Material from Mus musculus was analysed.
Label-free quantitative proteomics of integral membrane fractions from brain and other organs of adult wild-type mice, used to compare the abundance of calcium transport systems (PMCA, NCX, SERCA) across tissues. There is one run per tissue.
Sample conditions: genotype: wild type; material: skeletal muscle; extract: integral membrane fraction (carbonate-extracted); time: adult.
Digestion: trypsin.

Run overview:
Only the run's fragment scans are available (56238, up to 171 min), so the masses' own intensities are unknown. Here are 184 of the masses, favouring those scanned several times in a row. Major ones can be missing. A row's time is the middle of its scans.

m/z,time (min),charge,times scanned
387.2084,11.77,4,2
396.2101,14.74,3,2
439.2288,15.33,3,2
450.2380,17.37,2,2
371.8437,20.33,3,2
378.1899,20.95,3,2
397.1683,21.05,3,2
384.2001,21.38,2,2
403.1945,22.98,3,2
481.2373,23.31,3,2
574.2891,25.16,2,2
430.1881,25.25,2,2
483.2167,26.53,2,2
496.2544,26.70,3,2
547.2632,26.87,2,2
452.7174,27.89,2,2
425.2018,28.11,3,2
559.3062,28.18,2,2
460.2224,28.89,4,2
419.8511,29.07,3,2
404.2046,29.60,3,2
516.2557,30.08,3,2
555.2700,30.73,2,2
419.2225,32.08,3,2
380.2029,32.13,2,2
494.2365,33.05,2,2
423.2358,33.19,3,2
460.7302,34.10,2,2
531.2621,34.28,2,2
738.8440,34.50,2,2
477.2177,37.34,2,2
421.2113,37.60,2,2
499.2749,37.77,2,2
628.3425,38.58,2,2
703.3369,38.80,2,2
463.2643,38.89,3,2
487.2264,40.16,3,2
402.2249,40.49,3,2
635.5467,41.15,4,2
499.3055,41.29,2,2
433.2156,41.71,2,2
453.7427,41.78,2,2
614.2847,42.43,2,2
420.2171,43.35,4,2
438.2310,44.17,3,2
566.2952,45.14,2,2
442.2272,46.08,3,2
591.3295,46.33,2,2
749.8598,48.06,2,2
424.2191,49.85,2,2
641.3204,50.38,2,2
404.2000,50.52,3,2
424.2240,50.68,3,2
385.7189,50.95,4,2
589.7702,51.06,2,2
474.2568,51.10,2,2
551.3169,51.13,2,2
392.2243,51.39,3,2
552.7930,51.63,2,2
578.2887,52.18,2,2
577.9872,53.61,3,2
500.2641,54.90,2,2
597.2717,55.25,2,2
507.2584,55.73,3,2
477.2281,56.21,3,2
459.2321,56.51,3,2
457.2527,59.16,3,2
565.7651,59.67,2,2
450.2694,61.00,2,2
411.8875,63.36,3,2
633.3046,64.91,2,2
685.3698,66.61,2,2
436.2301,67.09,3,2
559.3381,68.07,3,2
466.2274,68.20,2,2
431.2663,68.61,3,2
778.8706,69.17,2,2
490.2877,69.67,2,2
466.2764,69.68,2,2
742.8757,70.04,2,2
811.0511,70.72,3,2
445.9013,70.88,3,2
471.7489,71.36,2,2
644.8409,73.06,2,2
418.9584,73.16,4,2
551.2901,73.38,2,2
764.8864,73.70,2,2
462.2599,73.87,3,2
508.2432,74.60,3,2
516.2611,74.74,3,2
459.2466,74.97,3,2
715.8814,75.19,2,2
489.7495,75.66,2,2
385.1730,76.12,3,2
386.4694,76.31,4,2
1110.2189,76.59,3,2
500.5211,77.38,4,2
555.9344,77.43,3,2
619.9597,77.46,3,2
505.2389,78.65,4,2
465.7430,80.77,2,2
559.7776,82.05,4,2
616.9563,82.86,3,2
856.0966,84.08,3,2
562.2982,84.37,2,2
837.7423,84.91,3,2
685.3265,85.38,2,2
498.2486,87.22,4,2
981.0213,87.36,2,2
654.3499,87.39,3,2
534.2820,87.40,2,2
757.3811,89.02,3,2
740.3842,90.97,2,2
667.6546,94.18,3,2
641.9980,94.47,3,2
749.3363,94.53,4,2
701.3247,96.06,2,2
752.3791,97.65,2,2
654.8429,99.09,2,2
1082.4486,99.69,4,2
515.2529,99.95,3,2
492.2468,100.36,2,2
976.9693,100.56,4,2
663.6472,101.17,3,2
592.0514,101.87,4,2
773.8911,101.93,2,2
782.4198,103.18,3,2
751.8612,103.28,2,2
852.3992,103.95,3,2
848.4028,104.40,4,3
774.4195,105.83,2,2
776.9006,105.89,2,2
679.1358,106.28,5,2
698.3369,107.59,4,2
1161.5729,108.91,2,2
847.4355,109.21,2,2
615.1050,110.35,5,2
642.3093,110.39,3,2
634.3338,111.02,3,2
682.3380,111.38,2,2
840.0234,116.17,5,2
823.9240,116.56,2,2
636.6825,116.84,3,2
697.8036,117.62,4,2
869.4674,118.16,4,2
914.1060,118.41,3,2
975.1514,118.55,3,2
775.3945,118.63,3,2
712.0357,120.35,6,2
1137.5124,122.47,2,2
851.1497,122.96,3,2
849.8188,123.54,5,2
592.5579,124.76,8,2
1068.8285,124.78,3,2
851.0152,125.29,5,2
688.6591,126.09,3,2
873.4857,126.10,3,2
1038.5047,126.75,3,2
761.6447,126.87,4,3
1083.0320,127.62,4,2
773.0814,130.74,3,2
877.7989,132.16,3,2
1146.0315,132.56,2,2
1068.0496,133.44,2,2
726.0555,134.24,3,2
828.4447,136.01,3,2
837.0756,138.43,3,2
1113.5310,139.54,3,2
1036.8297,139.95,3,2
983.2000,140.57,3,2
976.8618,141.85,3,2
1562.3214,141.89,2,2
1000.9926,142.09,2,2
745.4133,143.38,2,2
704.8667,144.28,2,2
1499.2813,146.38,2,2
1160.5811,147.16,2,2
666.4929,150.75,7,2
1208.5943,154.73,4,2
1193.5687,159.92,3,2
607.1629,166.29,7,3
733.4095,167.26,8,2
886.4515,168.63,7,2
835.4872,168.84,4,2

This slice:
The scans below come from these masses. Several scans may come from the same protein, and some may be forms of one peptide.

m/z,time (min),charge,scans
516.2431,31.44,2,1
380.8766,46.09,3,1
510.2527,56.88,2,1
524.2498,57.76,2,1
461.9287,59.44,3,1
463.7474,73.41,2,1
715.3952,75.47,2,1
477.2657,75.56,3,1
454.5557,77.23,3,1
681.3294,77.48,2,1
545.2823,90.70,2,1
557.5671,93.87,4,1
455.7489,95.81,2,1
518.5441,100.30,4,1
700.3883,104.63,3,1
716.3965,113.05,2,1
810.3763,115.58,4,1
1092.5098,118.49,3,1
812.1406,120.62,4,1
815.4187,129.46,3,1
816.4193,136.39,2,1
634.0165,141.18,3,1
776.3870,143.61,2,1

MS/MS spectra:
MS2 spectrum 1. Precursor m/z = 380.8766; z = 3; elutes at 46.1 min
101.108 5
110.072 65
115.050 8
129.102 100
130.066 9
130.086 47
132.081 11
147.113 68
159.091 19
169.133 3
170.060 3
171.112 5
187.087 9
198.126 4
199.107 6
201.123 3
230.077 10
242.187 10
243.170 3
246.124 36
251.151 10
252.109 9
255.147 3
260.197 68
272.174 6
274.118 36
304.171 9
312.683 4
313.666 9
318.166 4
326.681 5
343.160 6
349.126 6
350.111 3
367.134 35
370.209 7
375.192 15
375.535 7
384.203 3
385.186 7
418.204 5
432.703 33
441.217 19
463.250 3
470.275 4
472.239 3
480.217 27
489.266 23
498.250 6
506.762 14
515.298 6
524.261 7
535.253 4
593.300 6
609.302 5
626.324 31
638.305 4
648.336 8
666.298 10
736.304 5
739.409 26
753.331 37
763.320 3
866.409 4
Peak identities:
  129.102 y1-H2O
  147.113 y1
  260.197 y2
  110.072 immonium H
  130.086 y1-NH3
  246.124 int SW-CO
  274.118 int SW
  367.134 int HND
  432.703 b7-NH3^2+
  626.324 y5
  480.217 int LHND
  739.409 y6
  489.266 y4
  159.091 immonium W
  441.217 b7^2+
  375.192 b6-NH3^2+
  506.762 y8^2+
  230.077 int ND
  251.151 int LH
  242.187 y2-H2O
  252.109 int HN
  313.666 y5^2+
  385.186 b3-NH3
  370.209 y6^2+
  524.261 int SWLH
  343.160 int NDL
  515.298 b4
  498.250 y8-NH3^2+
  199.107 b2-NH3
  609.302 y5-NH3
  101.108 a1
  326.681 b5^2+
  318.166 b5-NH3^2+
  198.126 b2-H2O
  463.250 y7^2+
  384.203 b3-H2O
  472.239 y4-NH3
  243.170 y2-NH3
Top hit: KSWLHNDLK
How sure: high, 99%
Other possibilities: none found
Source protein: NADH-ubiquinone oxidoreductase 75 kDa subunit, mitochondrial (Ndufs1, Q91VD9)

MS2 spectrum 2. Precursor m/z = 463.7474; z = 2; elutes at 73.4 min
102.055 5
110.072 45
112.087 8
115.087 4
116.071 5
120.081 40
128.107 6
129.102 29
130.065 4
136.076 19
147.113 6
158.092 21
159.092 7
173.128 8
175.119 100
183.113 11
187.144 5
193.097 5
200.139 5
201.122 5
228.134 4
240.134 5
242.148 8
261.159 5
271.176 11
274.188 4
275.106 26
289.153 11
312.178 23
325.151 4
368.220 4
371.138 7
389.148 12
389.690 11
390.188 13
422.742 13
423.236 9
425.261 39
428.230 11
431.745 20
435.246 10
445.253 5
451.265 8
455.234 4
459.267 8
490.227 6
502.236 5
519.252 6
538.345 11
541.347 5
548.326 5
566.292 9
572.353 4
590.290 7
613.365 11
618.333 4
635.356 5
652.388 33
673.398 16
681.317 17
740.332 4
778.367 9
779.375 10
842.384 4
Peak identities:
  175.119 y1
  110.072 immonium H
  425.261 y3
  652.388 y5
  275.106 b2
  312.178 y2
  158.092 y1-NH3
  431.745 p-CH4SO^2+
  389.148 b3
  538.345 y4
  112.087 immonium R-NH3
  371.138 b3-H2O
  200.139 int NI-CO
  635.356 y5-NH3
  502.236 b4
  455.234 p-NH3^2+
  325.151 b3-CH4SO
  228.134 int NI
Top hit: [+27.9949]-VM[+15.9949]NILHR
How sure: fairly high, 90%
Other possibilities: none found
Source protein: NADH-ubiquinone oxidoreductase 75 kDa subunit, mitochondrial (Ndufs1, Q91VD9)

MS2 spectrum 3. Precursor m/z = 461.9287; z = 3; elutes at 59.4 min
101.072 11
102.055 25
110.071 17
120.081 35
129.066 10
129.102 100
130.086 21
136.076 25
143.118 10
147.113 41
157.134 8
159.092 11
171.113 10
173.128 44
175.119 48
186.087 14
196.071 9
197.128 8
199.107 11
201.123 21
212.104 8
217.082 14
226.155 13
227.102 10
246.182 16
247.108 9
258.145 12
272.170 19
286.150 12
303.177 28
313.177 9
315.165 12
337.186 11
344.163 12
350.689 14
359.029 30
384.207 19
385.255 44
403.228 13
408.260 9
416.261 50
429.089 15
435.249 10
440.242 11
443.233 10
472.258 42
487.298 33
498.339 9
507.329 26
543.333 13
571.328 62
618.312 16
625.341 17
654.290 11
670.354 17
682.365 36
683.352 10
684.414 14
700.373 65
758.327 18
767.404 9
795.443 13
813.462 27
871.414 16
Peak identities:
  700.373 y7
  571.328 b5
  416.261 y3
  175.119 y1
  472.258 b4
  682.365 y7-H2O
  487.298 y4
  303.177 y2
  813.462 y8
  507.329 b5-CH4SO
  625.341 y6-H2O
  684.414 b6
  350.689 y7^2+
  226.155 b2
  795.443 y8-H2O
  543.333 a5
  344.163 int PM[+15.9949]V
  258.145 int LGS
  286.150 y2-NH3
  101.072 immonium Q
  440.242 b9-H2O^2+
  683.352 y7-NH3
  443.233 int PM[+15.9949]VV
  313.177 y6-H2O^2+
  408.260 b4-CH4SO
Top hit: KPM[+15.9949]VVLGSS[-18.0106]ALQR
How sure: low, 40%
Other possibilities: KPM[+15.9949]VVLGS[-18.0106]SALQR [low, 40%]
The fragments leave the site open.
Source protein: NADH-ubiquinone oxidoreductase 75 kDa subunit, mitochondrial (Ndufs1, Q91VD9)

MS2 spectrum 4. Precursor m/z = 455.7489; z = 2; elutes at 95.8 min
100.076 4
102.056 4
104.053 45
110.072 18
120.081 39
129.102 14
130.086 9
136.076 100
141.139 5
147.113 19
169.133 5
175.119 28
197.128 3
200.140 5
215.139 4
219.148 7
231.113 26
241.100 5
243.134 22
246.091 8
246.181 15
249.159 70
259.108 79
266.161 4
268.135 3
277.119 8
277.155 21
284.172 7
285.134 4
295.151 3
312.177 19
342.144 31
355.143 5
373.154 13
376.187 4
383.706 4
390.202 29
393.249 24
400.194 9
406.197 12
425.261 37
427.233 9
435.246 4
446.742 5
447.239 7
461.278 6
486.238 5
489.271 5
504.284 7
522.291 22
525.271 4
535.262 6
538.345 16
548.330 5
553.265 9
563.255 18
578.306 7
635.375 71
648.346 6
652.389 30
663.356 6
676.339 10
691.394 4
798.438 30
Against scan 2, this peptide measures about 16.00 Da lighter. Recurring here: scan 2's y1, y2, y3, y4 and y5. Shifted by that mass: scan 2's b2 to 259.108, b3 to 373.154, b4 to 486.238.
Peak identities:
  259.108 b2
  104.053 immonium M
  425.261 y3
  652.389 y5
  175.119 y1
  231.113 a2
  312.177 y2
  110.072 immonium H
  538.345 y4
  373.154 b3
  447.239 p-NH3^2+
  486.238 b4
  355.143 b3-H2O
  446.742 p-H2O^2+
  241.100 b2-H2O
  100.076 a1
  383.706 y6-NH3^2+
  295.151 y2-NH3
Top hit: [+27.9949]-VMNILHR
How sure: medium, 75%
Other possibilities: none found
Source protein: NADH-ubiquinone oxidoreductase 75 kDa subunit, mitochondrial (Ndufs1, Q91VD9), if the peptide is right

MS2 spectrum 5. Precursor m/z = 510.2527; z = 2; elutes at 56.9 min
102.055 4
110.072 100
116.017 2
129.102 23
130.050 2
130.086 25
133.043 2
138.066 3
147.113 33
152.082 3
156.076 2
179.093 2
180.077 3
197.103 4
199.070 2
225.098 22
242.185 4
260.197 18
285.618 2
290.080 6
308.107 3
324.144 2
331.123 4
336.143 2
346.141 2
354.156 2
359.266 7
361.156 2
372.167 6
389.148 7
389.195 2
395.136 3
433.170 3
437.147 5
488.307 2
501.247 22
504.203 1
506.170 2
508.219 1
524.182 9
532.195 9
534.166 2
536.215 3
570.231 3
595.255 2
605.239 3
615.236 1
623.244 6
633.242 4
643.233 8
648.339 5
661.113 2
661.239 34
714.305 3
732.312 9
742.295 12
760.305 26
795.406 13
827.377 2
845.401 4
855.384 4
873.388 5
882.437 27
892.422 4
Peak identities:
  110.072 immonium H
  661.239 b5
  147.113 y1
  882.437 y7
  760.305 b6
  130.086 y1-NH3
  129.102 y1-H2O
  501.247 p-H2O^2+
  225.098 b2
  260.197 y2
  795.406 y6
  742.295 b6-H2O
  732.312 a6
  524.182 int SFC[+57.0215]E
  532.195 b4
  643.233 b5-H2O
  359.266 y3
  389.148 int C[+57.0215]EV
  290.080 int C[+57.0215]E
  372.167 b3
  437.147 int FC[+57.0215]E
  648.339 y5
  873.388 b7
  197.103 a2
  331.123 b5^2+
  242.185 y2-H2O
  633.242 a5
  855.384 b7-H2O
  102.055 immonium E
  845.401 a7
  536.215 int FC[+57.0215]EV
  308.107 int FC[+57.0215]
  395.136 int SFC[+57.0215]
  488.307 y4
  133.043 immonium C(cam)
  354.156 b3-H2O
  504.203 a4
Top hit: HSFC[+57.0215]EVLK
How sure: high, 99%
Other possibilities: none found
Source protein: NADH-ubiquinone oxidoreductase 75 kDa subunit, mitochondrial (Ndufs1, Q91VD9)

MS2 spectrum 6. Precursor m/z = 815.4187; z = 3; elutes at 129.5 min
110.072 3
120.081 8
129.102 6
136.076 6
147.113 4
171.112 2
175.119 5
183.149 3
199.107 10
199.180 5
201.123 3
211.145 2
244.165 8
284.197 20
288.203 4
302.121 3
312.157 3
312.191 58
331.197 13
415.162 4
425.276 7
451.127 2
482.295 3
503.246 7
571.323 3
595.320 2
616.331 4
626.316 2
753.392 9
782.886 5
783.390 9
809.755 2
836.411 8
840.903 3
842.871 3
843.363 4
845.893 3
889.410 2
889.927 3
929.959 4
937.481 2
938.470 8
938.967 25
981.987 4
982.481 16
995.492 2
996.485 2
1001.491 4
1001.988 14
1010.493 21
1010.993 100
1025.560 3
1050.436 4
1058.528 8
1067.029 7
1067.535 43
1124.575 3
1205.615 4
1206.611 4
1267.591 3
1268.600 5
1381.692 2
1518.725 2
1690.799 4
Peak identities:
  312.191 b3
  1010.493 y18^2+
  284.197 a3
  1001.988 y18-NH3^2+
  331.197 y3
  199.107 b2
  753.392 y7
  783.390 y13^2+ M+1
  938.470 y16^2+
  244.165 y2
  1058.528 y19-NH3^2+
  503.246 y5
  1067.029 y19^2+
  425.276 b4
  129.102 y1-H2O
  136.076 immonium Y
  782.886 y13^2+
  1001.491 y18-H2O^2+
  147.113 y1
  929.959 y16-NH3^2+
  616.331 y6
  981.987 y17^2+
  482.295 b5
  889.927 y15^2+
  110.072 immonium H
  312.157 int PVD
  171.112 a2
  809.755 p-NH3^3+
Top hit: [+27.9949]-VALIGSPVDLTYRYDHLGDSPK
How sure: fairly high, 85%
Other possibilities: none found
Source protein: NADH-ubiquinone oxidoreductase 75 kDa subunit, mitochondrial (Ndufs1, Q91VD9)

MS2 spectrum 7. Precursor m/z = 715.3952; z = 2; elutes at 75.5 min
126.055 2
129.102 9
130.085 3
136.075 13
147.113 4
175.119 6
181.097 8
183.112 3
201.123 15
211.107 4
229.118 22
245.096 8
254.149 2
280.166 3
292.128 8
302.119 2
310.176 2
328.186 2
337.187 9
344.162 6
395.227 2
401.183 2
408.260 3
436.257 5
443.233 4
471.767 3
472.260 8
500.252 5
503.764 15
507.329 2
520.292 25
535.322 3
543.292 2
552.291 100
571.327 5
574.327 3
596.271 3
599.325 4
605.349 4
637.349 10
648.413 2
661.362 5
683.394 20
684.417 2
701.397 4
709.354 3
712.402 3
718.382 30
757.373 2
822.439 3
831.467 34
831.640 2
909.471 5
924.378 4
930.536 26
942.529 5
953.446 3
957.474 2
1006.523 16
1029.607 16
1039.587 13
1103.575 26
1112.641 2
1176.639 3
Peak identities:
  831.467 y8
  718.382 y7
  930.536 y9
  683.394 p-CH4SO^2+
  1029.607 y10
  637.349 y12^2+
  337.187 b3-CH4SO
  129.102 a1
  472.260 a4
  175.119 y1
  344.162 int PM[+15.9949]V
  500.252 b4
  436.257 b4-CH4SO
  661.362 y6
  571.327 a5
  443.233 int PM[+15.9949]VV
  599.325 b5
  605.349 y12-CH4SO^2+
  535.322 b5-CH4SO
  712.402 b6
  1176.639 y11
  574.327 y5
  1112.641 y11-CH4SO
  254.149 b2
  401.183 b3
Top hit: K[+27.9949]PM[+15.9949]VVLGSSALQR
How sure: fairly high, 85%
Other possibilities: none found
Source protein: NADH-ubiquinone oxidoreductase 75 kDa subunit, mitochondrial (Ndufs1, Q91VD9)

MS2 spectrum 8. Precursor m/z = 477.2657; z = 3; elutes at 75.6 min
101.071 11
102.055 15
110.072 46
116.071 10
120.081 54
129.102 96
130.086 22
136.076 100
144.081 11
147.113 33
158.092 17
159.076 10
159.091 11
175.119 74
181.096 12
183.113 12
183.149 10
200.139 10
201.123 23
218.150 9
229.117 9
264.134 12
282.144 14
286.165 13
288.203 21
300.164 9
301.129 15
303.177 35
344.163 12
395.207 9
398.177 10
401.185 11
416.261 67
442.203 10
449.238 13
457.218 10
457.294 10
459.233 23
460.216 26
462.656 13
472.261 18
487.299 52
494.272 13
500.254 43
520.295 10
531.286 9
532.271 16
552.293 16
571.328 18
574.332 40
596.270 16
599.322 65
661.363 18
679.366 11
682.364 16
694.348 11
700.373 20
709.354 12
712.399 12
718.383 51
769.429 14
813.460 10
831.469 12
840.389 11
Peak identities:
  129.102 a1
  175.119 y1
  416.261 y3
  599.322 b5
  487.299 y4
  718.383 y7
  500.254 b4
  574.332 y5
  303.177 y2
  700.373 y7-H2O
  661.363 y6
  472.261 a4
  571.328 a5
  158.092 y1-NH3
  769.429 b7
  831.469 y8
  344.163 int PM[+15.9949]V
  101.071 immonium Q
  401.185 b3
  813.460 y8-H2O
  159.076 int SA
  300.164 b5^2+
Top hit: [+27.9949]-KPM[+15.9949]VVLGSSALQR
How sure: very low, 25%
Other possibilities: [+27.9949]-KP[+15.9949]MVVLGSSALQR [very low, 5%]
The fragments leave the site open.
Source protein: NADH-ubiquinone oxidoreductase 75 kDa subunit, mitochondrial (Ndufs1, Q91VD9), if the peptide is right

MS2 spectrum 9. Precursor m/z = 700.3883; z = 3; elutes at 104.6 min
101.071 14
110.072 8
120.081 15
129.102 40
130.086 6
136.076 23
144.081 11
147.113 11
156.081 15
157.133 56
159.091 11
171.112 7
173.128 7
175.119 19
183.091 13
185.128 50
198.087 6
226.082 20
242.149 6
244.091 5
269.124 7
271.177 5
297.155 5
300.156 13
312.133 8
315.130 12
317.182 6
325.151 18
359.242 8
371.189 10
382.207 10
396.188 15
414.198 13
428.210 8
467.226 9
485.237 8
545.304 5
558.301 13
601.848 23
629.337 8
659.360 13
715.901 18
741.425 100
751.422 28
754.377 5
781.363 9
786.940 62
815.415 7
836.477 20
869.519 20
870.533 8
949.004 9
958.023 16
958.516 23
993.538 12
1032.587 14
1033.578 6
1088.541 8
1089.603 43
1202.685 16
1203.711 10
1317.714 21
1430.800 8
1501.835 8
Peak identities:
  741.425 y7
  786.940 y15^2+
  157.133 a2
  185.128 b2
  1089.603 y10
  751.422 y14^2+
  958.516 y18^2+ M+1
  601.848 y11^2+
  136.076 immonium Y
  1317.714 y12
  869.519 y8
  836.477 y16^2+
  226.082 int S[+27.9949]Q-H2O
  175.119 y1
  715.901 y13^2+
  958.023 y18^2+
  1202.685 y11
  1032.587 y9
  101.071 immonium Q
  659.360 y12^2+
  414.198 int AS[+27.9949]QV
  300.156 b3
  993.538 y19^2+
  315.130 int AS[+27.9949]Q
  371.189 int AALD
  949.004 y18-H2O^2+
  428.210 b4
  359.242 y3
  1501.835 y14
  1430.800 y13
  171.112 int VA
  242.149 int VAA
  244.091 int S[+27.9949]Q
  271.177 y2-NH3
  545.304 y10^2+
Top hit: IAS[+27.9949]QVAALDLGYKPGVEAIR
How sure: fairly high, 90%
Other possibilities: none found
Source protein: NADH-ubiquinone oxidoreductase 75 kDa subunit, mitochondrial (Ndufs1, Q91VD9)

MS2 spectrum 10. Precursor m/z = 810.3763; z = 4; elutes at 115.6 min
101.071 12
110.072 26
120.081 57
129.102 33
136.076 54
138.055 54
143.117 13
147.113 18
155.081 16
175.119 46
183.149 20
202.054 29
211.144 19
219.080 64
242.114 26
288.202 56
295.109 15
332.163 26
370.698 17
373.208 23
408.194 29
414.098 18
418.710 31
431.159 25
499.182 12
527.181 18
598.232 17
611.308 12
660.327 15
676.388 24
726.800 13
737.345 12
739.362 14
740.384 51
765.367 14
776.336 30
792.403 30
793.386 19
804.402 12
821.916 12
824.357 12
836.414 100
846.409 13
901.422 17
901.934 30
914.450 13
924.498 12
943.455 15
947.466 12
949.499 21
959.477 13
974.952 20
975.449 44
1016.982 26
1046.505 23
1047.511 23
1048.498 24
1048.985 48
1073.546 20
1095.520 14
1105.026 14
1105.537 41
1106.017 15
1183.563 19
Peak identities:
  836.414 y8
  120.081 immonium F
  136.076 immonium Y
  129.102 y1-H2O
  418.710 y8^2+
  110.072 immonium H
  431.159 int PM[+15.9949]AD
  949.499 y9
  147.113 y1
  414.098 b3
  527.181 b4
  739.362 y7
  824.357 b15^2+
  611.308 y5
  101.071 immonium Q
Top hit: DC[+47.9847]FIVYQGHHGDVGAPM[+15.9949]ADVILPGAAYTEK
How sure: very low, 30%
Other possibilities: DC[+47.9847]FIVYQGHHGDVGAP[+15.9949]MADVILPGAAYTEK [very low, 5%]
The fragments leave the site open.
Source protein: NADH-ubiquinone oxidoreductase 75 kDa subunit, mitochondrial (Ndufs1, Q91VD9), if the peptide is right

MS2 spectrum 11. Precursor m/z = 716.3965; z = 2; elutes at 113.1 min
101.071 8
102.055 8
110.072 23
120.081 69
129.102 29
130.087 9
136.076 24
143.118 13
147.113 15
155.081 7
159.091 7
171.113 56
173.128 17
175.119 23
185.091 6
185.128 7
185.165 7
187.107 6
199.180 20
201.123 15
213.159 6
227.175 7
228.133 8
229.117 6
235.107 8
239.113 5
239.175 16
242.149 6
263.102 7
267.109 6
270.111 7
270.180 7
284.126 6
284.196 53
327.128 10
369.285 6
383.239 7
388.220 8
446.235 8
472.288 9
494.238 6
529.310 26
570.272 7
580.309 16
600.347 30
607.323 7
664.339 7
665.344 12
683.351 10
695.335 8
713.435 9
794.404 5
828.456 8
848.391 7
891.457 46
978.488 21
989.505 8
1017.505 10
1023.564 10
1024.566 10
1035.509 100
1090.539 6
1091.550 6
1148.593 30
Peak identities:
  1035.509 y9
  171.113 b2
  284.196 b3
  891.457 y7
  1148.593 y10
  136.076 immonium Y
  175.119 y1
  978.488 y8
  199.180 int LI-CO
  580.309 y4
  201.123 int DL-CO
  143.118 a2
  1017.505 y9-H2O
  695.335 y5
  446.235 y7^2+
  185.128 int AL
  227.175 int LI
  229.117 int DL
  185.091 int SP
  794.404 y6
Top hit: VALIGSPVDLT[+27.9949]YR
How sure: fairly high, 85%
Other possibilities: none found
Source protein: NADH-ubiquinone oxidoreductase 75 kDa subunit, mitochondrial (Ndufs1, Q91VD9)

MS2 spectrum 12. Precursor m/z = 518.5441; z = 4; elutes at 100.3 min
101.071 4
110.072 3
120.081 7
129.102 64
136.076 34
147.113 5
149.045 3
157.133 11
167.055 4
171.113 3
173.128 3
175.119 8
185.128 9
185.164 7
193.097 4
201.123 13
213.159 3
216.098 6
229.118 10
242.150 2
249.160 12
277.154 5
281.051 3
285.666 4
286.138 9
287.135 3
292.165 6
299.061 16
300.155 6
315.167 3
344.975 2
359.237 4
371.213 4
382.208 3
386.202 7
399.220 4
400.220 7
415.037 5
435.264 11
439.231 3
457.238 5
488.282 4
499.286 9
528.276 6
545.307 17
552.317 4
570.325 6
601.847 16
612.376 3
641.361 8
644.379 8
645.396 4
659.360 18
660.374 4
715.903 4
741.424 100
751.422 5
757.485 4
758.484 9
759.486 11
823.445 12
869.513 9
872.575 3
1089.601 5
Relative to scan 9, this peptide measures about 28.00 Da lighter. Shared peaks include that scan's y7, y8, y10, y10^2+, y11^2+, y12^2+, y13^2+ and y14^2+. Shifted by that mass: scan 9's b4 to 400.220.
Peak identities:
  741.424 y7
  136.076 immonium Y
  659.360 y12^2+
  545.307 y10^2+
  601.847 y11^2+
  201.123 int LD-CO
  435.264 y8^2+
  157.133 a2
  229.118 int LD
  185.128 b2
  499.286 b5
  869.513 y8
  286.138 int DLG
  175.119 y1
  641.361 b7
  644.379 y6
  386.202 int ASQV
  400.220 b4
  216.098 int SQ
  292.165 int YK
  300.155 int ALD
  570.325 b6
  1089.601 y10
  751.422 y14^2+
  715.903 y13^2+
  285.666 y5-NH3^2+
  359.237 y3
  552.317 b6-H2O
  101.071 immonium Q
  399.220 int LDLG
  488.282 y4
  371.213 y7^2+
  287.135 int ASQ
  382.208 b4-H2O
  315.167 int SQV
  171.113 int VA
  242.150 int VAA
Top hit: IASQVAALDLGYKPGVEAIR
How sure: high, 99%
Other possibilities: none found
Source protein: NADH-ubiquinone oxidoreductase 75 kDa subunit, mitochondrial (Ndufs1, Q91VD9)

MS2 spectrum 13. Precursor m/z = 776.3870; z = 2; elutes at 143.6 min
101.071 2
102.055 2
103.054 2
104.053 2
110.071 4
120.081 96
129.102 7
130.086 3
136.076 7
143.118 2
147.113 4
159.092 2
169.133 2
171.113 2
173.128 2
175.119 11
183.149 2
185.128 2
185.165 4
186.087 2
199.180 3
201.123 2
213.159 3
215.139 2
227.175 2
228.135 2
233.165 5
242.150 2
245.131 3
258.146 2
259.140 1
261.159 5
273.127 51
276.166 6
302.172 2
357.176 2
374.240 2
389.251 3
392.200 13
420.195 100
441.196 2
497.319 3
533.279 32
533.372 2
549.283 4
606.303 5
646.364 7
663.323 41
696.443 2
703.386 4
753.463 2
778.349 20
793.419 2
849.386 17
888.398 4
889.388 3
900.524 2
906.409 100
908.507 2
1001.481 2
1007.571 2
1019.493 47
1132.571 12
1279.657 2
Peak identities:
  906.409 y9
  420.195 b3
  120.081 immonium F
  273.127 b2
  1019.493 y10
  663.323 y6
  533.279 b4
  778.349 y7
  849.386 y8
  392.200 a3
  1132.571 y11
  175.119 y1
  646.364 b5
  276.166 y2
  261.159 int LF
  606.303 y5
  233.165 int LF-CO
  703.386 b6
  888.398 y9-H2O
  549.283 y4
  199.180 int LL-CO
  245.131 a2
  889.388 y9-NH3
  389.251 y3
  143.118 int LG-CO
  1001.481 y10-H2O
  171.113 int LG
  104.053 immonium M
  227.175 int LL
  242.150 int LGA
  357.176 int LGAD
  1279.657 y12
  215.139 int IT
  259.140 y2-NH3
Top hit: [+27.9949]-MLFLLGADGGC[+57.0215]ITR
How sure: fairly high, 90%
Other possibilities: none found
Source protein: NADH-ubiquinone oxidoreductase 75 kDa subunit, mitochondrial (Ndufs1, Q91VD9)

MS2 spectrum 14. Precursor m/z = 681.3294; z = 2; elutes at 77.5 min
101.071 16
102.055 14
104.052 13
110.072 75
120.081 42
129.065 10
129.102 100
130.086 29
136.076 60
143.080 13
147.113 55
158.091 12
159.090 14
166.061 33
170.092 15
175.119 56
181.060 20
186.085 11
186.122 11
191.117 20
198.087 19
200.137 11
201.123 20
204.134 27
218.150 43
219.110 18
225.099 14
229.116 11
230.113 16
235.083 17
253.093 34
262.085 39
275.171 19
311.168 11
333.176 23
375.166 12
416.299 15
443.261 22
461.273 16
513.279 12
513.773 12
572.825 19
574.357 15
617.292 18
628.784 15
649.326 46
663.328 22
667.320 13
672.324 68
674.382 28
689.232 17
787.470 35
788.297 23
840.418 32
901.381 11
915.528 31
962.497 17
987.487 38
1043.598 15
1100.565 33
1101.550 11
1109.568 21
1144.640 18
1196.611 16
Peak identities:
  129.102 y1-H2O
  110.072 immonium H
  672.324 p-H2O^2+
  147.113 y1
  218.150 y2
  120.081 immonium F
  253.093 b2
  166.061 b1
  130.086 y1-NH3
  788.297 b6
  333.176 y3
  443.261 y4-H2O
  1109.568 y9
  201.123 y2-NH3
  689.232 b5
  235.083 b2-H2O
  962.497 y8
  1196.611 y10
  461.273 y4
  574.357 y5
  102.055 immonium E
  225.099 a2
  200.137 y2-H2O
  901.381 b7
Top hit: [+27.9949]-HSFC[+57.0215]EVLKDAK
How sure: medium, 80%
Other possibilities: none found
Source protein: NADH-ubiquinone oxidoreductase 75 kDa subunit, mitochondrial (Ndufs1, Q91VD9), if the peptide is right

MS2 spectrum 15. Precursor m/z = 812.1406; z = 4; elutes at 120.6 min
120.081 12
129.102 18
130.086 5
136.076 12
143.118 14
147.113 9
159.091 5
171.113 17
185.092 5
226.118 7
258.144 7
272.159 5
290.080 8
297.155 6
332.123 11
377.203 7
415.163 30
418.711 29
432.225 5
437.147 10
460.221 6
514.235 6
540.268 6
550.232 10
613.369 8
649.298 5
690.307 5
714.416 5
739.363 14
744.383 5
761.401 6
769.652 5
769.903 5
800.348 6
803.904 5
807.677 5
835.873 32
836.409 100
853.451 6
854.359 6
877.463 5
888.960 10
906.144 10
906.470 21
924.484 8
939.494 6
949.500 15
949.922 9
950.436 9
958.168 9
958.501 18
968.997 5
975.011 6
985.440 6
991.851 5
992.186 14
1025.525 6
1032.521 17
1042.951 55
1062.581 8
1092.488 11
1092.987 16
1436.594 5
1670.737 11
Peak identities: no assignments
Top hit: unidentified

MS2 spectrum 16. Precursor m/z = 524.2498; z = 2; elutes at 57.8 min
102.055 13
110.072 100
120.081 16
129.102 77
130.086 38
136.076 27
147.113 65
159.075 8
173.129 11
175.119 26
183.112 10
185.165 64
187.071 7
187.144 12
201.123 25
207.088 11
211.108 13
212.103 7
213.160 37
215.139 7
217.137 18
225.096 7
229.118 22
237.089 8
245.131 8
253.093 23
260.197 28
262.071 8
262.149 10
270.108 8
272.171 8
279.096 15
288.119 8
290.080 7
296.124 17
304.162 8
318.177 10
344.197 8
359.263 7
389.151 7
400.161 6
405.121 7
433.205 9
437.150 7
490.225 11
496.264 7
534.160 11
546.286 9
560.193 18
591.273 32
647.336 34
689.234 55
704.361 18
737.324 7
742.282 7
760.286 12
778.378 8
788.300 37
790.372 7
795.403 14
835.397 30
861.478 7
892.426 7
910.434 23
Compared with scan 5, the neutral mass is about 27.99 Da heavier. Shared peaks include that scan's y1, y2, y3 and y6. Shifted by that mass: that scan's b2 to 253.093, b3 to 400.161, b4 to 560.193, b5 to 689.234, b6 to 788.300.
Peak identities:
  110.072 immonium H
  129.102 y1-H2O
  147.113 y1
  689.234 b5
  130.086 y1-NH3
  788.300 b6
  260.197 y2
  910.434 y7
  253.093 b2
  560.193 b4
  120.081 immonium F
  795.403 y6
  102.055 immonium E
  778.378 y6-NH3
  892.426 y7-H2O
  437.150 int FC[+57.0215]E
  359.263 y3
  389.151 int C[+57.0215]EV
  225.096 a2
  400.161 b3
Top hit: HS[+27.9949]FC[+57.0215]EVLK
How sure: fairly high, 90%
Other possibilities: none found
Source protein: NADH-ubiquinone oxidoreductase 75 kDa subunit, mitochondrial (Ndufs1, Q91VD9)

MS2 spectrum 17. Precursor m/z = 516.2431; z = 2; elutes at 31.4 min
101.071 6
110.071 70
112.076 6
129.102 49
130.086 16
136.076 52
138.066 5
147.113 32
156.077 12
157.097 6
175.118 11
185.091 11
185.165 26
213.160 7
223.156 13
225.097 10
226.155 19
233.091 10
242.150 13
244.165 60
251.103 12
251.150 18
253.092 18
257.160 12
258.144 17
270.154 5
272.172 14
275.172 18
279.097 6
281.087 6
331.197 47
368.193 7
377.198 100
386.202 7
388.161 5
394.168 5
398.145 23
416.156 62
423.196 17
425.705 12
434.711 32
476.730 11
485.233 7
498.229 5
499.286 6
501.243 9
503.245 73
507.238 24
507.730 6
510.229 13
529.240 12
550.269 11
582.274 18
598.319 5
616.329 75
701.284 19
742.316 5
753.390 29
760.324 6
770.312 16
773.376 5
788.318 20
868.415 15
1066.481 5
Against scan 6, the neutral mass is about 1412.76 Da lighter. The peaks in common include scan 6's y1, y2, y3, y5, y6 and y7.
Peak identities:
  377.198 y7^2+
  616.329 y6
  503.245 y5
  110.071 immonium H
  416.156 b3
  244.165 y2
  136.076 immonium Y
  129.102 y1-H2O
  331.197 y3
  147.113 y1
  434.711 y8^2+
  753.390 y7
  507.238 p-H2O^2+
  398.145 b3-H2O
  788.318 b7
  701.284 b6
  226.155 y2-H2O
  251.150 int HL
  253.092 int DH
  423.196 int DHLG
  770.312 b7-H2O
  130.086 y1-NH3
  868.415 y8
  223.156 int HL-CO
  251.103 a2
  425.705 y8-H2O^2+
  529.240 b4
  185.091 int SP
  225.097 int DH-CO
  501.243 a4
  485.233 y5-H2O
  368.193 y7-H2O^2+
  157.097 int SP-CO
  760.324 a7
  507.730 p-NH3^2+
  279.097 b2
  598.319 y6-H2O
  388.161 a3
Top hit: YDHLGDSPK
How sure: high, 99%
Other possibilities: none found
Source protein: NADH-ubiquinone oxidoreductase 75 kDa subunit, mitochondrial (Ndufs1, Q91VD9)

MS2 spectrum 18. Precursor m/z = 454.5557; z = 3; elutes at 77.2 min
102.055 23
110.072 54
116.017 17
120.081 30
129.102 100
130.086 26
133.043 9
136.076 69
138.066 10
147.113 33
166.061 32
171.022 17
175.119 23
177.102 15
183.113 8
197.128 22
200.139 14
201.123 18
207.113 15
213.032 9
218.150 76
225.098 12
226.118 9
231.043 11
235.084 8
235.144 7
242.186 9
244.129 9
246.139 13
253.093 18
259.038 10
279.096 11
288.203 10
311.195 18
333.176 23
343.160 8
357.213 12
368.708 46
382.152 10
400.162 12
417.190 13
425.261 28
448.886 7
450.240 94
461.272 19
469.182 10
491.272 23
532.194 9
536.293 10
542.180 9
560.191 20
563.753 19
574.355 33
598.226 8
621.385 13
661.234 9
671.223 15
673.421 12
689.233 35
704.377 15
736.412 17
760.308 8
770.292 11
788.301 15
Relative to scan 16, the neutral mass is about 314.16 Da heavier. The peaks in common include scan 16's b2, b3, b4, b5, b6 and y1. Shifted by that mass: scan 16's y2 to 574.355 (y5 here), y3 to 673.421 (y6 here).
Peak identities:
  129.102 y1-H2O
  218.150 y2
  110.072 immonium H
  689.233 b5
  147.113 y1
  574.355 y5
  166.061 b1
  120.081 immonium F
  130.086 y1-NH3
  102.055 immonium E
  333.176 y3
  560.191 b4
  461.272 y4
  563.753 b9-H2O^2+
  201.123 y2-NH3
  253.093 b2
  788.301 b6
  671.223 b5-H2O
  200.139 y2-H2O
  400.162 b3
  225.098 a2
  673.421 y6
  357.213 int LKD
  770.292 b6-H2O
  382.152 b3-H2O
  138.066 a1
  661.234 a5
  532.194 a4
  542.180 b4-H2O
  133.043 immonium C(cam)
  242.186 int LK
  244.129 int KD
  235.084 b2-H2O
  760.308 a6
Top hit: [+27.9949]-HSFC[+57.0215]EVLKDAK
How sure: medium, 80%
Other possibilities: HS[+27.9949]FC[+57.0215]EVLKDAK [very low, 10%]
The fragments leave the site open.
Source protein: NADH-ubiquinone oxidoreductase 75 kDa subunit, mitochondrial (Ndufs1, Q91VD9)

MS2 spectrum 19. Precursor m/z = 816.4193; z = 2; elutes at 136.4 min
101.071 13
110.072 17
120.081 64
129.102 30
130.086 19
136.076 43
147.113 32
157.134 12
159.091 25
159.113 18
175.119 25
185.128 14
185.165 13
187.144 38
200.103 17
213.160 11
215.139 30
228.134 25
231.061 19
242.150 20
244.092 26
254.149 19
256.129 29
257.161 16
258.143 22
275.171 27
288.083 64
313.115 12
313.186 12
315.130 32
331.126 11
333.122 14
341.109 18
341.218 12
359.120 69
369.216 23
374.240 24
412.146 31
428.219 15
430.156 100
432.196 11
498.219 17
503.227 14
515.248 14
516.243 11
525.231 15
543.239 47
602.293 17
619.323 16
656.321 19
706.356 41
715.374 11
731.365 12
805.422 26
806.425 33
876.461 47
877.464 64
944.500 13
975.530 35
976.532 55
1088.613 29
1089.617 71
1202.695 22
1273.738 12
Peak identities:
  430.156 b5
  1089.617 y10 M+1
  359.120 b4
  288.083 b3
  877.464 y8 M+1
  976.532 y9 M+1
  543.239 b6
  876.461 y8
  706.356 y6
  975.530 y9
  806.425 y7 M+1
  315.130 int DGAA
  147.113 y1
  412.146 b5-H2O
  129.102 y1-H2O
  1088.613 y10
  275.171 y2
  805.422 y7
  244.092 int DGA
  228.134 int VQ
  374.240 y3
  258.143 y2-NH3
  130.086 y1-NH3
  231.061 b2
  656.321 b7
  341.109 b4-H2O
  602.293 y5-NH3
  200.103 int GAA
  619.323 y5
  257.161 y2-H2O
  525.231 b6-H2O
  515.248 a6
  333.122 int SNM
  185.128 int AI
  101.071 immonium Q
  185.165 int LV-CO
  313.186 int GAAI
  157.134 int AI-CO
  213.160 int LV
  331.126 a4
Top hit: DDGAAILVAVSNMVQK with an M+1 precursor
How sure: very low, 30%
Other possibilities: none found
Source protein: NADH-ubiquinone oxidoreductase 75 kDa subunit, mitochondrial (Ndufs1, Q91VD9), if the peptide is right

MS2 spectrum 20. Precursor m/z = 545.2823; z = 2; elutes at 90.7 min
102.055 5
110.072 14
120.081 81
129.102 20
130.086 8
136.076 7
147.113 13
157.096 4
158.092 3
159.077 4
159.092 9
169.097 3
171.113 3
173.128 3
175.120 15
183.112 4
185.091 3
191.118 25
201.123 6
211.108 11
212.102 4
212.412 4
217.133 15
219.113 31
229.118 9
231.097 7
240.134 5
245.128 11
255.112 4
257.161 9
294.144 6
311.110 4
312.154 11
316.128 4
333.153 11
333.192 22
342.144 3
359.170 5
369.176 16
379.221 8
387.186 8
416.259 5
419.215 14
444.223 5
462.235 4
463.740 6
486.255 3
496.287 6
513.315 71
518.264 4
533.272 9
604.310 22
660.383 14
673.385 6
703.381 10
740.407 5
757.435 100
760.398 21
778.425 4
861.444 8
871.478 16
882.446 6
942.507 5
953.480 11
Peak identities:
  333.192 y2
  604.310 y5
  760.398 y7
  129.102 y1-H2O
  369.176 b4-H2O
  147.113 y1
  312.154 b3-H2O
  211.108 b2-H2O
  703.381 y6
  159.092 immonium W
  229.118 b2
  533.272 y4
  130.086 y1-NH3
  861.444 y8
  387.186 b4
  294.144 y5-NH3^2+
  201.123 a2
  444.223 y3-H2O
  102.055 immonium E
  462.235 y3
  486.255 b5
Top hit: [+27.9949]-VTTGVAAEWK
How sure: fairly high, 85%
Other possibilities: none found
Source protein: NADH-ubiquinone oxidoreductase 75 kDa subunit, mitochondrial (Ndufs1, Q91VD9)

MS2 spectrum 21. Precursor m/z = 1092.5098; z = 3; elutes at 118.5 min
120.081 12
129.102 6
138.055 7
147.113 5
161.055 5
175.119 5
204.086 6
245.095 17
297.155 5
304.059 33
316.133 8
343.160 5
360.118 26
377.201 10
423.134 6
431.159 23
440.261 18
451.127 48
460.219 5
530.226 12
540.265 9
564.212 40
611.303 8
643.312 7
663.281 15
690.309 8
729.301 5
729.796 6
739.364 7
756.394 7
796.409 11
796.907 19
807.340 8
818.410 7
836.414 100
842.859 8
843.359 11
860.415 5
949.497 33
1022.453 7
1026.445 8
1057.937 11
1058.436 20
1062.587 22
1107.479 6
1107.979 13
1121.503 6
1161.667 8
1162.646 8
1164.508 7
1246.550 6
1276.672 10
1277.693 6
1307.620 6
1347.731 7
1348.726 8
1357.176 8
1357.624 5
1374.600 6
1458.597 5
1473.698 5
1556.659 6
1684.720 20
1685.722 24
Peak identities:
  836.414 y8
  451.127 b3
  564.212 b4
  304.059 b2
  949.497 y9
  1685.722 b15 M+1
  431.159 int PM[+15.9949]AD
  1062.587 y10
  1684.720 b15
  1058.436 b19^2+ M+1
  796.907 y15^2+ M+1
  245.095 int PM[+15.9949]
  663.281 b5
  1107.979 b20^2+ M+1
  530.226 int PM[+15.9949]ADV
  120.081 immonium F
  843.359 b15^2+ M+1
  796.409 y15^2+
  1057.937 b19^2+
  377.201 y3
  1276.672 y12
  540.265 y4
  807.340 b14^2+
  1161.667 y11
  1348.726 y13 M+1
  611.303 y5
  316.133 int APM[+15.9949]
  842.859 b15^2+
  643.312 int PM[+15.9949]ADVI
  818.410 y8-H2O
  1347.731 y13
  739.364 y7
  423.134 a3
  129.102 y1-H2O
  1556.659 b13
  1107.479 b20^2+
  460.219 int PGAAY
  147.113 y1
  343.160 int DVGA
  729.301 b12^2+
  297.155 y5-H2O^2+
Top hit: [+27.9949]-DC[+57.0215]FIVYQGHHGDVGAPM[+15.9949]ADVILPGAAYTEK
How sure: medium, 75%
Other possibilities: [+27.9949]-DC[+57.0215]FIVYQGHHGDVGAP[+15.9949]MADVILPGAAYTEK [very low, 10%]
The fragments leave the site open.
Source protein: NADH-ubiquinone oxidoreductase 75 kDa subunit, mitochondrial (Ndufs1, Q91VD9)

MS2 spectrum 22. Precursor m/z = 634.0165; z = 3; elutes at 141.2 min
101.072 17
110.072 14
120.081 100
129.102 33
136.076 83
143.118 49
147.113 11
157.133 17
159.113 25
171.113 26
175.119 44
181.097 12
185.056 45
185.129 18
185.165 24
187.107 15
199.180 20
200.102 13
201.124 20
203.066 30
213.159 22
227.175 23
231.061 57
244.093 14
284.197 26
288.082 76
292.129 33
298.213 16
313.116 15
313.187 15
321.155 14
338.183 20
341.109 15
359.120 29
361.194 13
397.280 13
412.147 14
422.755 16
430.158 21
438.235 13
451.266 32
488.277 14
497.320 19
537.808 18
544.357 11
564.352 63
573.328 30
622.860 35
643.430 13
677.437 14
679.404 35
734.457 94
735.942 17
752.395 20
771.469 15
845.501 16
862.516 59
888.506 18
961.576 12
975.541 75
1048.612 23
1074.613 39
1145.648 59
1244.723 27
Peak identities:
  288.082 b3
  975.541 y8
  1145.648 y10
  231.061 b2
  175.119 y1
  1074.613 y9
  679.404 y12^2+
  622.860 y11^2+
  203.066 a2
  573.328 y10^2+
  359.120 b4
  1244.723 y11
  284.197 int LVA
  430.158 b5
  537.808 y9^2+
  888.506 y7
  101.072 immonium Q
  735.942 y13^2+
  298.213 int AIL
  771.469 y14^2+
  341.109 b4-H2O
  313.187 int GAAI
  244.093 int DGA
  412.147 b5-H2O
  488.277 y8^2+
  643.430 y5
  397.280 int AILV
  200.102 int GAA
  544.357 y4
Top hit: DDGAAILVAVSNMVQKIR
How sure: high, 99%
Other possibilities: none found
Source protein: NADH-ubiquinone oxidoreductase 75 kDa subunit, mitochondrial (Ndufs1, Q91VD9)

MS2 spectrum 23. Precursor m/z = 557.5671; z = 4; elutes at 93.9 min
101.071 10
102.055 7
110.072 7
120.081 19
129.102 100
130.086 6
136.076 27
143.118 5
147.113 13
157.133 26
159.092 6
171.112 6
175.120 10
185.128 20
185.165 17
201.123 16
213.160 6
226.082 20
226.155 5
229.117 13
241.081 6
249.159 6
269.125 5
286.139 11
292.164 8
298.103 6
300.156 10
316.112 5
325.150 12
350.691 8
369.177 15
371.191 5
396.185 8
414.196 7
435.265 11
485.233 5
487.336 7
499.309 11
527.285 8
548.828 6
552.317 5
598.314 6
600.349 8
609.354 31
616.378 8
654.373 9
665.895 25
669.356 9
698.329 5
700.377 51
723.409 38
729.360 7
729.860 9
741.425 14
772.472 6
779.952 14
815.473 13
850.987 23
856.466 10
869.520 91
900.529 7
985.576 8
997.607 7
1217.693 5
Compared with scan 9, this peptide measures about 128.10 Da heavier. The peaks in common include that scan's b2 and b3. Shifted by that mass, divided by the ion's charge: that scan's y3 to 487.336 (y4 here), y7 to 869.520 (y8 here), y8 to 997.607 (y9 here), y10 to 1217.693 (y11 here), y10^2+ to 609.354 (y11^2+ here).
Peak identities:
  129.102 y1-H2O
  869.520 y8
  723.409 y13^2+
  609.354 y11^2+
  136.076 immonium Y
  157.133 a2
  665.895 y12^2+
  850.987 y16^2+
  185.128 b2
  201.123 int LD-CO
  779.952 y14^2+
  815.473 y15^2+
  229.117 int LD
  147.113 y1
  499.309 y9^2+
  435.265 y8^2+
  286.139 int DLG
  300.156 b3
  101.071 immonium Q
  669.356 b7
  600.349 y11-H2O^2+
  616.378 y5
  292.164 int YK
  527.285 b5
  997.607 y9
  900.529 y17^2+
  414.196 int AS[+27.9949]QV
  487.336 y4
  102.055 immonium E
  130.086 y1-NH3
  598.314 b6
  772.472 y7
  171.112 int VA
  371.191 int AALD
  143.118 int VA-CO
  1217.693 y11
  226.155 int KP
Top hit: IAS[+27.9949]QVAALDLGYKPGVEAIRK
How sure: fairly high, 85%
Other possibilities: [+27.9949]-IASQVAALDLGYKPGVEAIRK [very low, 5%]
The fragments leave the site open.
Source protein: NADH-ubiquinone oxidoreductase 75 kDa subunit, mitochondrial (Ndufs1, Q91VD9)

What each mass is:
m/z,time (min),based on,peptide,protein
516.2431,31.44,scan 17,YDHLGDSPK,Ndufs1
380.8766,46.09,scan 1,KSWLHNDLK,Ndufs1
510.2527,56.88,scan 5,HSFC[+57.0215]EVLK,Ndufs1
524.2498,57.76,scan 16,HS[+27.9949]FC[+57.0215]EVLK,Ndufs1
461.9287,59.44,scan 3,KPM[+15.9949]VVLGSS[-18.0106]ALQR (site uncertain),Ndufs1
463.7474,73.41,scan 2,[+27.9949]-VM[+15.9949]NILHR,Ndufs1
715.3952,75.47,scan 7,K[+27.9949]PM[+15.9949]VVLGSSALQR,Ndufs1
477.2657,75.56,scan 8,[+27.9949]-KPM[+15.9949]VVLGSSALQR (only a guess),"Ndufs1, if the peptide is right"
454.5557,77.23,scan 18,[+27.9949]-HSFC[+57.0215]EVLKDAK (site uncertain),Ndufs1
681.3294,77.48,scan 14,[+27.9949]-HSFC[+57.0215]EVLKDAK (uncertain),"Ndufs1, if the peptide is right"
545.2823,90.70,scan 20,[+27.9949]-VTTGVAAEWK,Ndufs1
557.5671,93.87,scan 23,IAS[+27.9949]QVAALDLGYKPGVEAIRK (site uncertain),Ndufs1
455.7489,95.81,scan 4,[+27.9949]-VMNILHR (uncertain),"Ndufs1, if the peptide is right"
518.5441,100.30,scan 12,IASQVAALDLGYKPGVEAIR,Ndufs1
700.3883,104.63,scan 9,IAS[+27.9949]QVAALDLGYKPGVEAIR,Ndufs1
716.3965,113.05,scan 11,VALIGSPVDLT[+27.9949]YR,Ndufs1
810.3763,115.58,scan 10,DC[+47.9847]FIVYQGHHGDVGAPM[+15.9949]ADVILPGAAYTEK (only a guess),"Ndufs1, if the peptide is right"
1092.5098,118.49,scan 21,[+27.9949]-DC[+57.0215]FIVYQGHHGDVGAPM[+15.9949]ADVILPGAAYTEK (site uncertain),Ndufs1
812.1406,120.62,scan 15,no label,-
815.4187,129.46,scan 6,[+27.9949]-VALIGSPVDLTYRYDHLGDSPK,Ndufs1
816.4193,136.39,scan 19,DDGAAILVAVSNMVQK with an M+1 precursor (only a guess),"Ndufs1, if the peptide is right"
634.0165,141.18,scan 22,DDGAAILVAVSNMVQKIR,Ndufs1
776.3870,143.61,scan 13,[+27.9949]-MLFLLGADGGC[+57.0215]ITR,Ndufs1

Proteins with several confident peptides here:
- Scans 1, 2, 3, 5, 6, 7, 9, 11, 12, 13, 16, 17, 18, 20, 21, 22 and 23: 14 peptides of NADH-ubiquinone oxidoreductase 75 kDa subunit, mitochondrial (Ndufs1, Q91VD9). These scans cover residues 420-450, 460-539, 544-557 and 563-592 of its 727 residues. Scans 4, 8, 10, 14 and 19 may belong here too.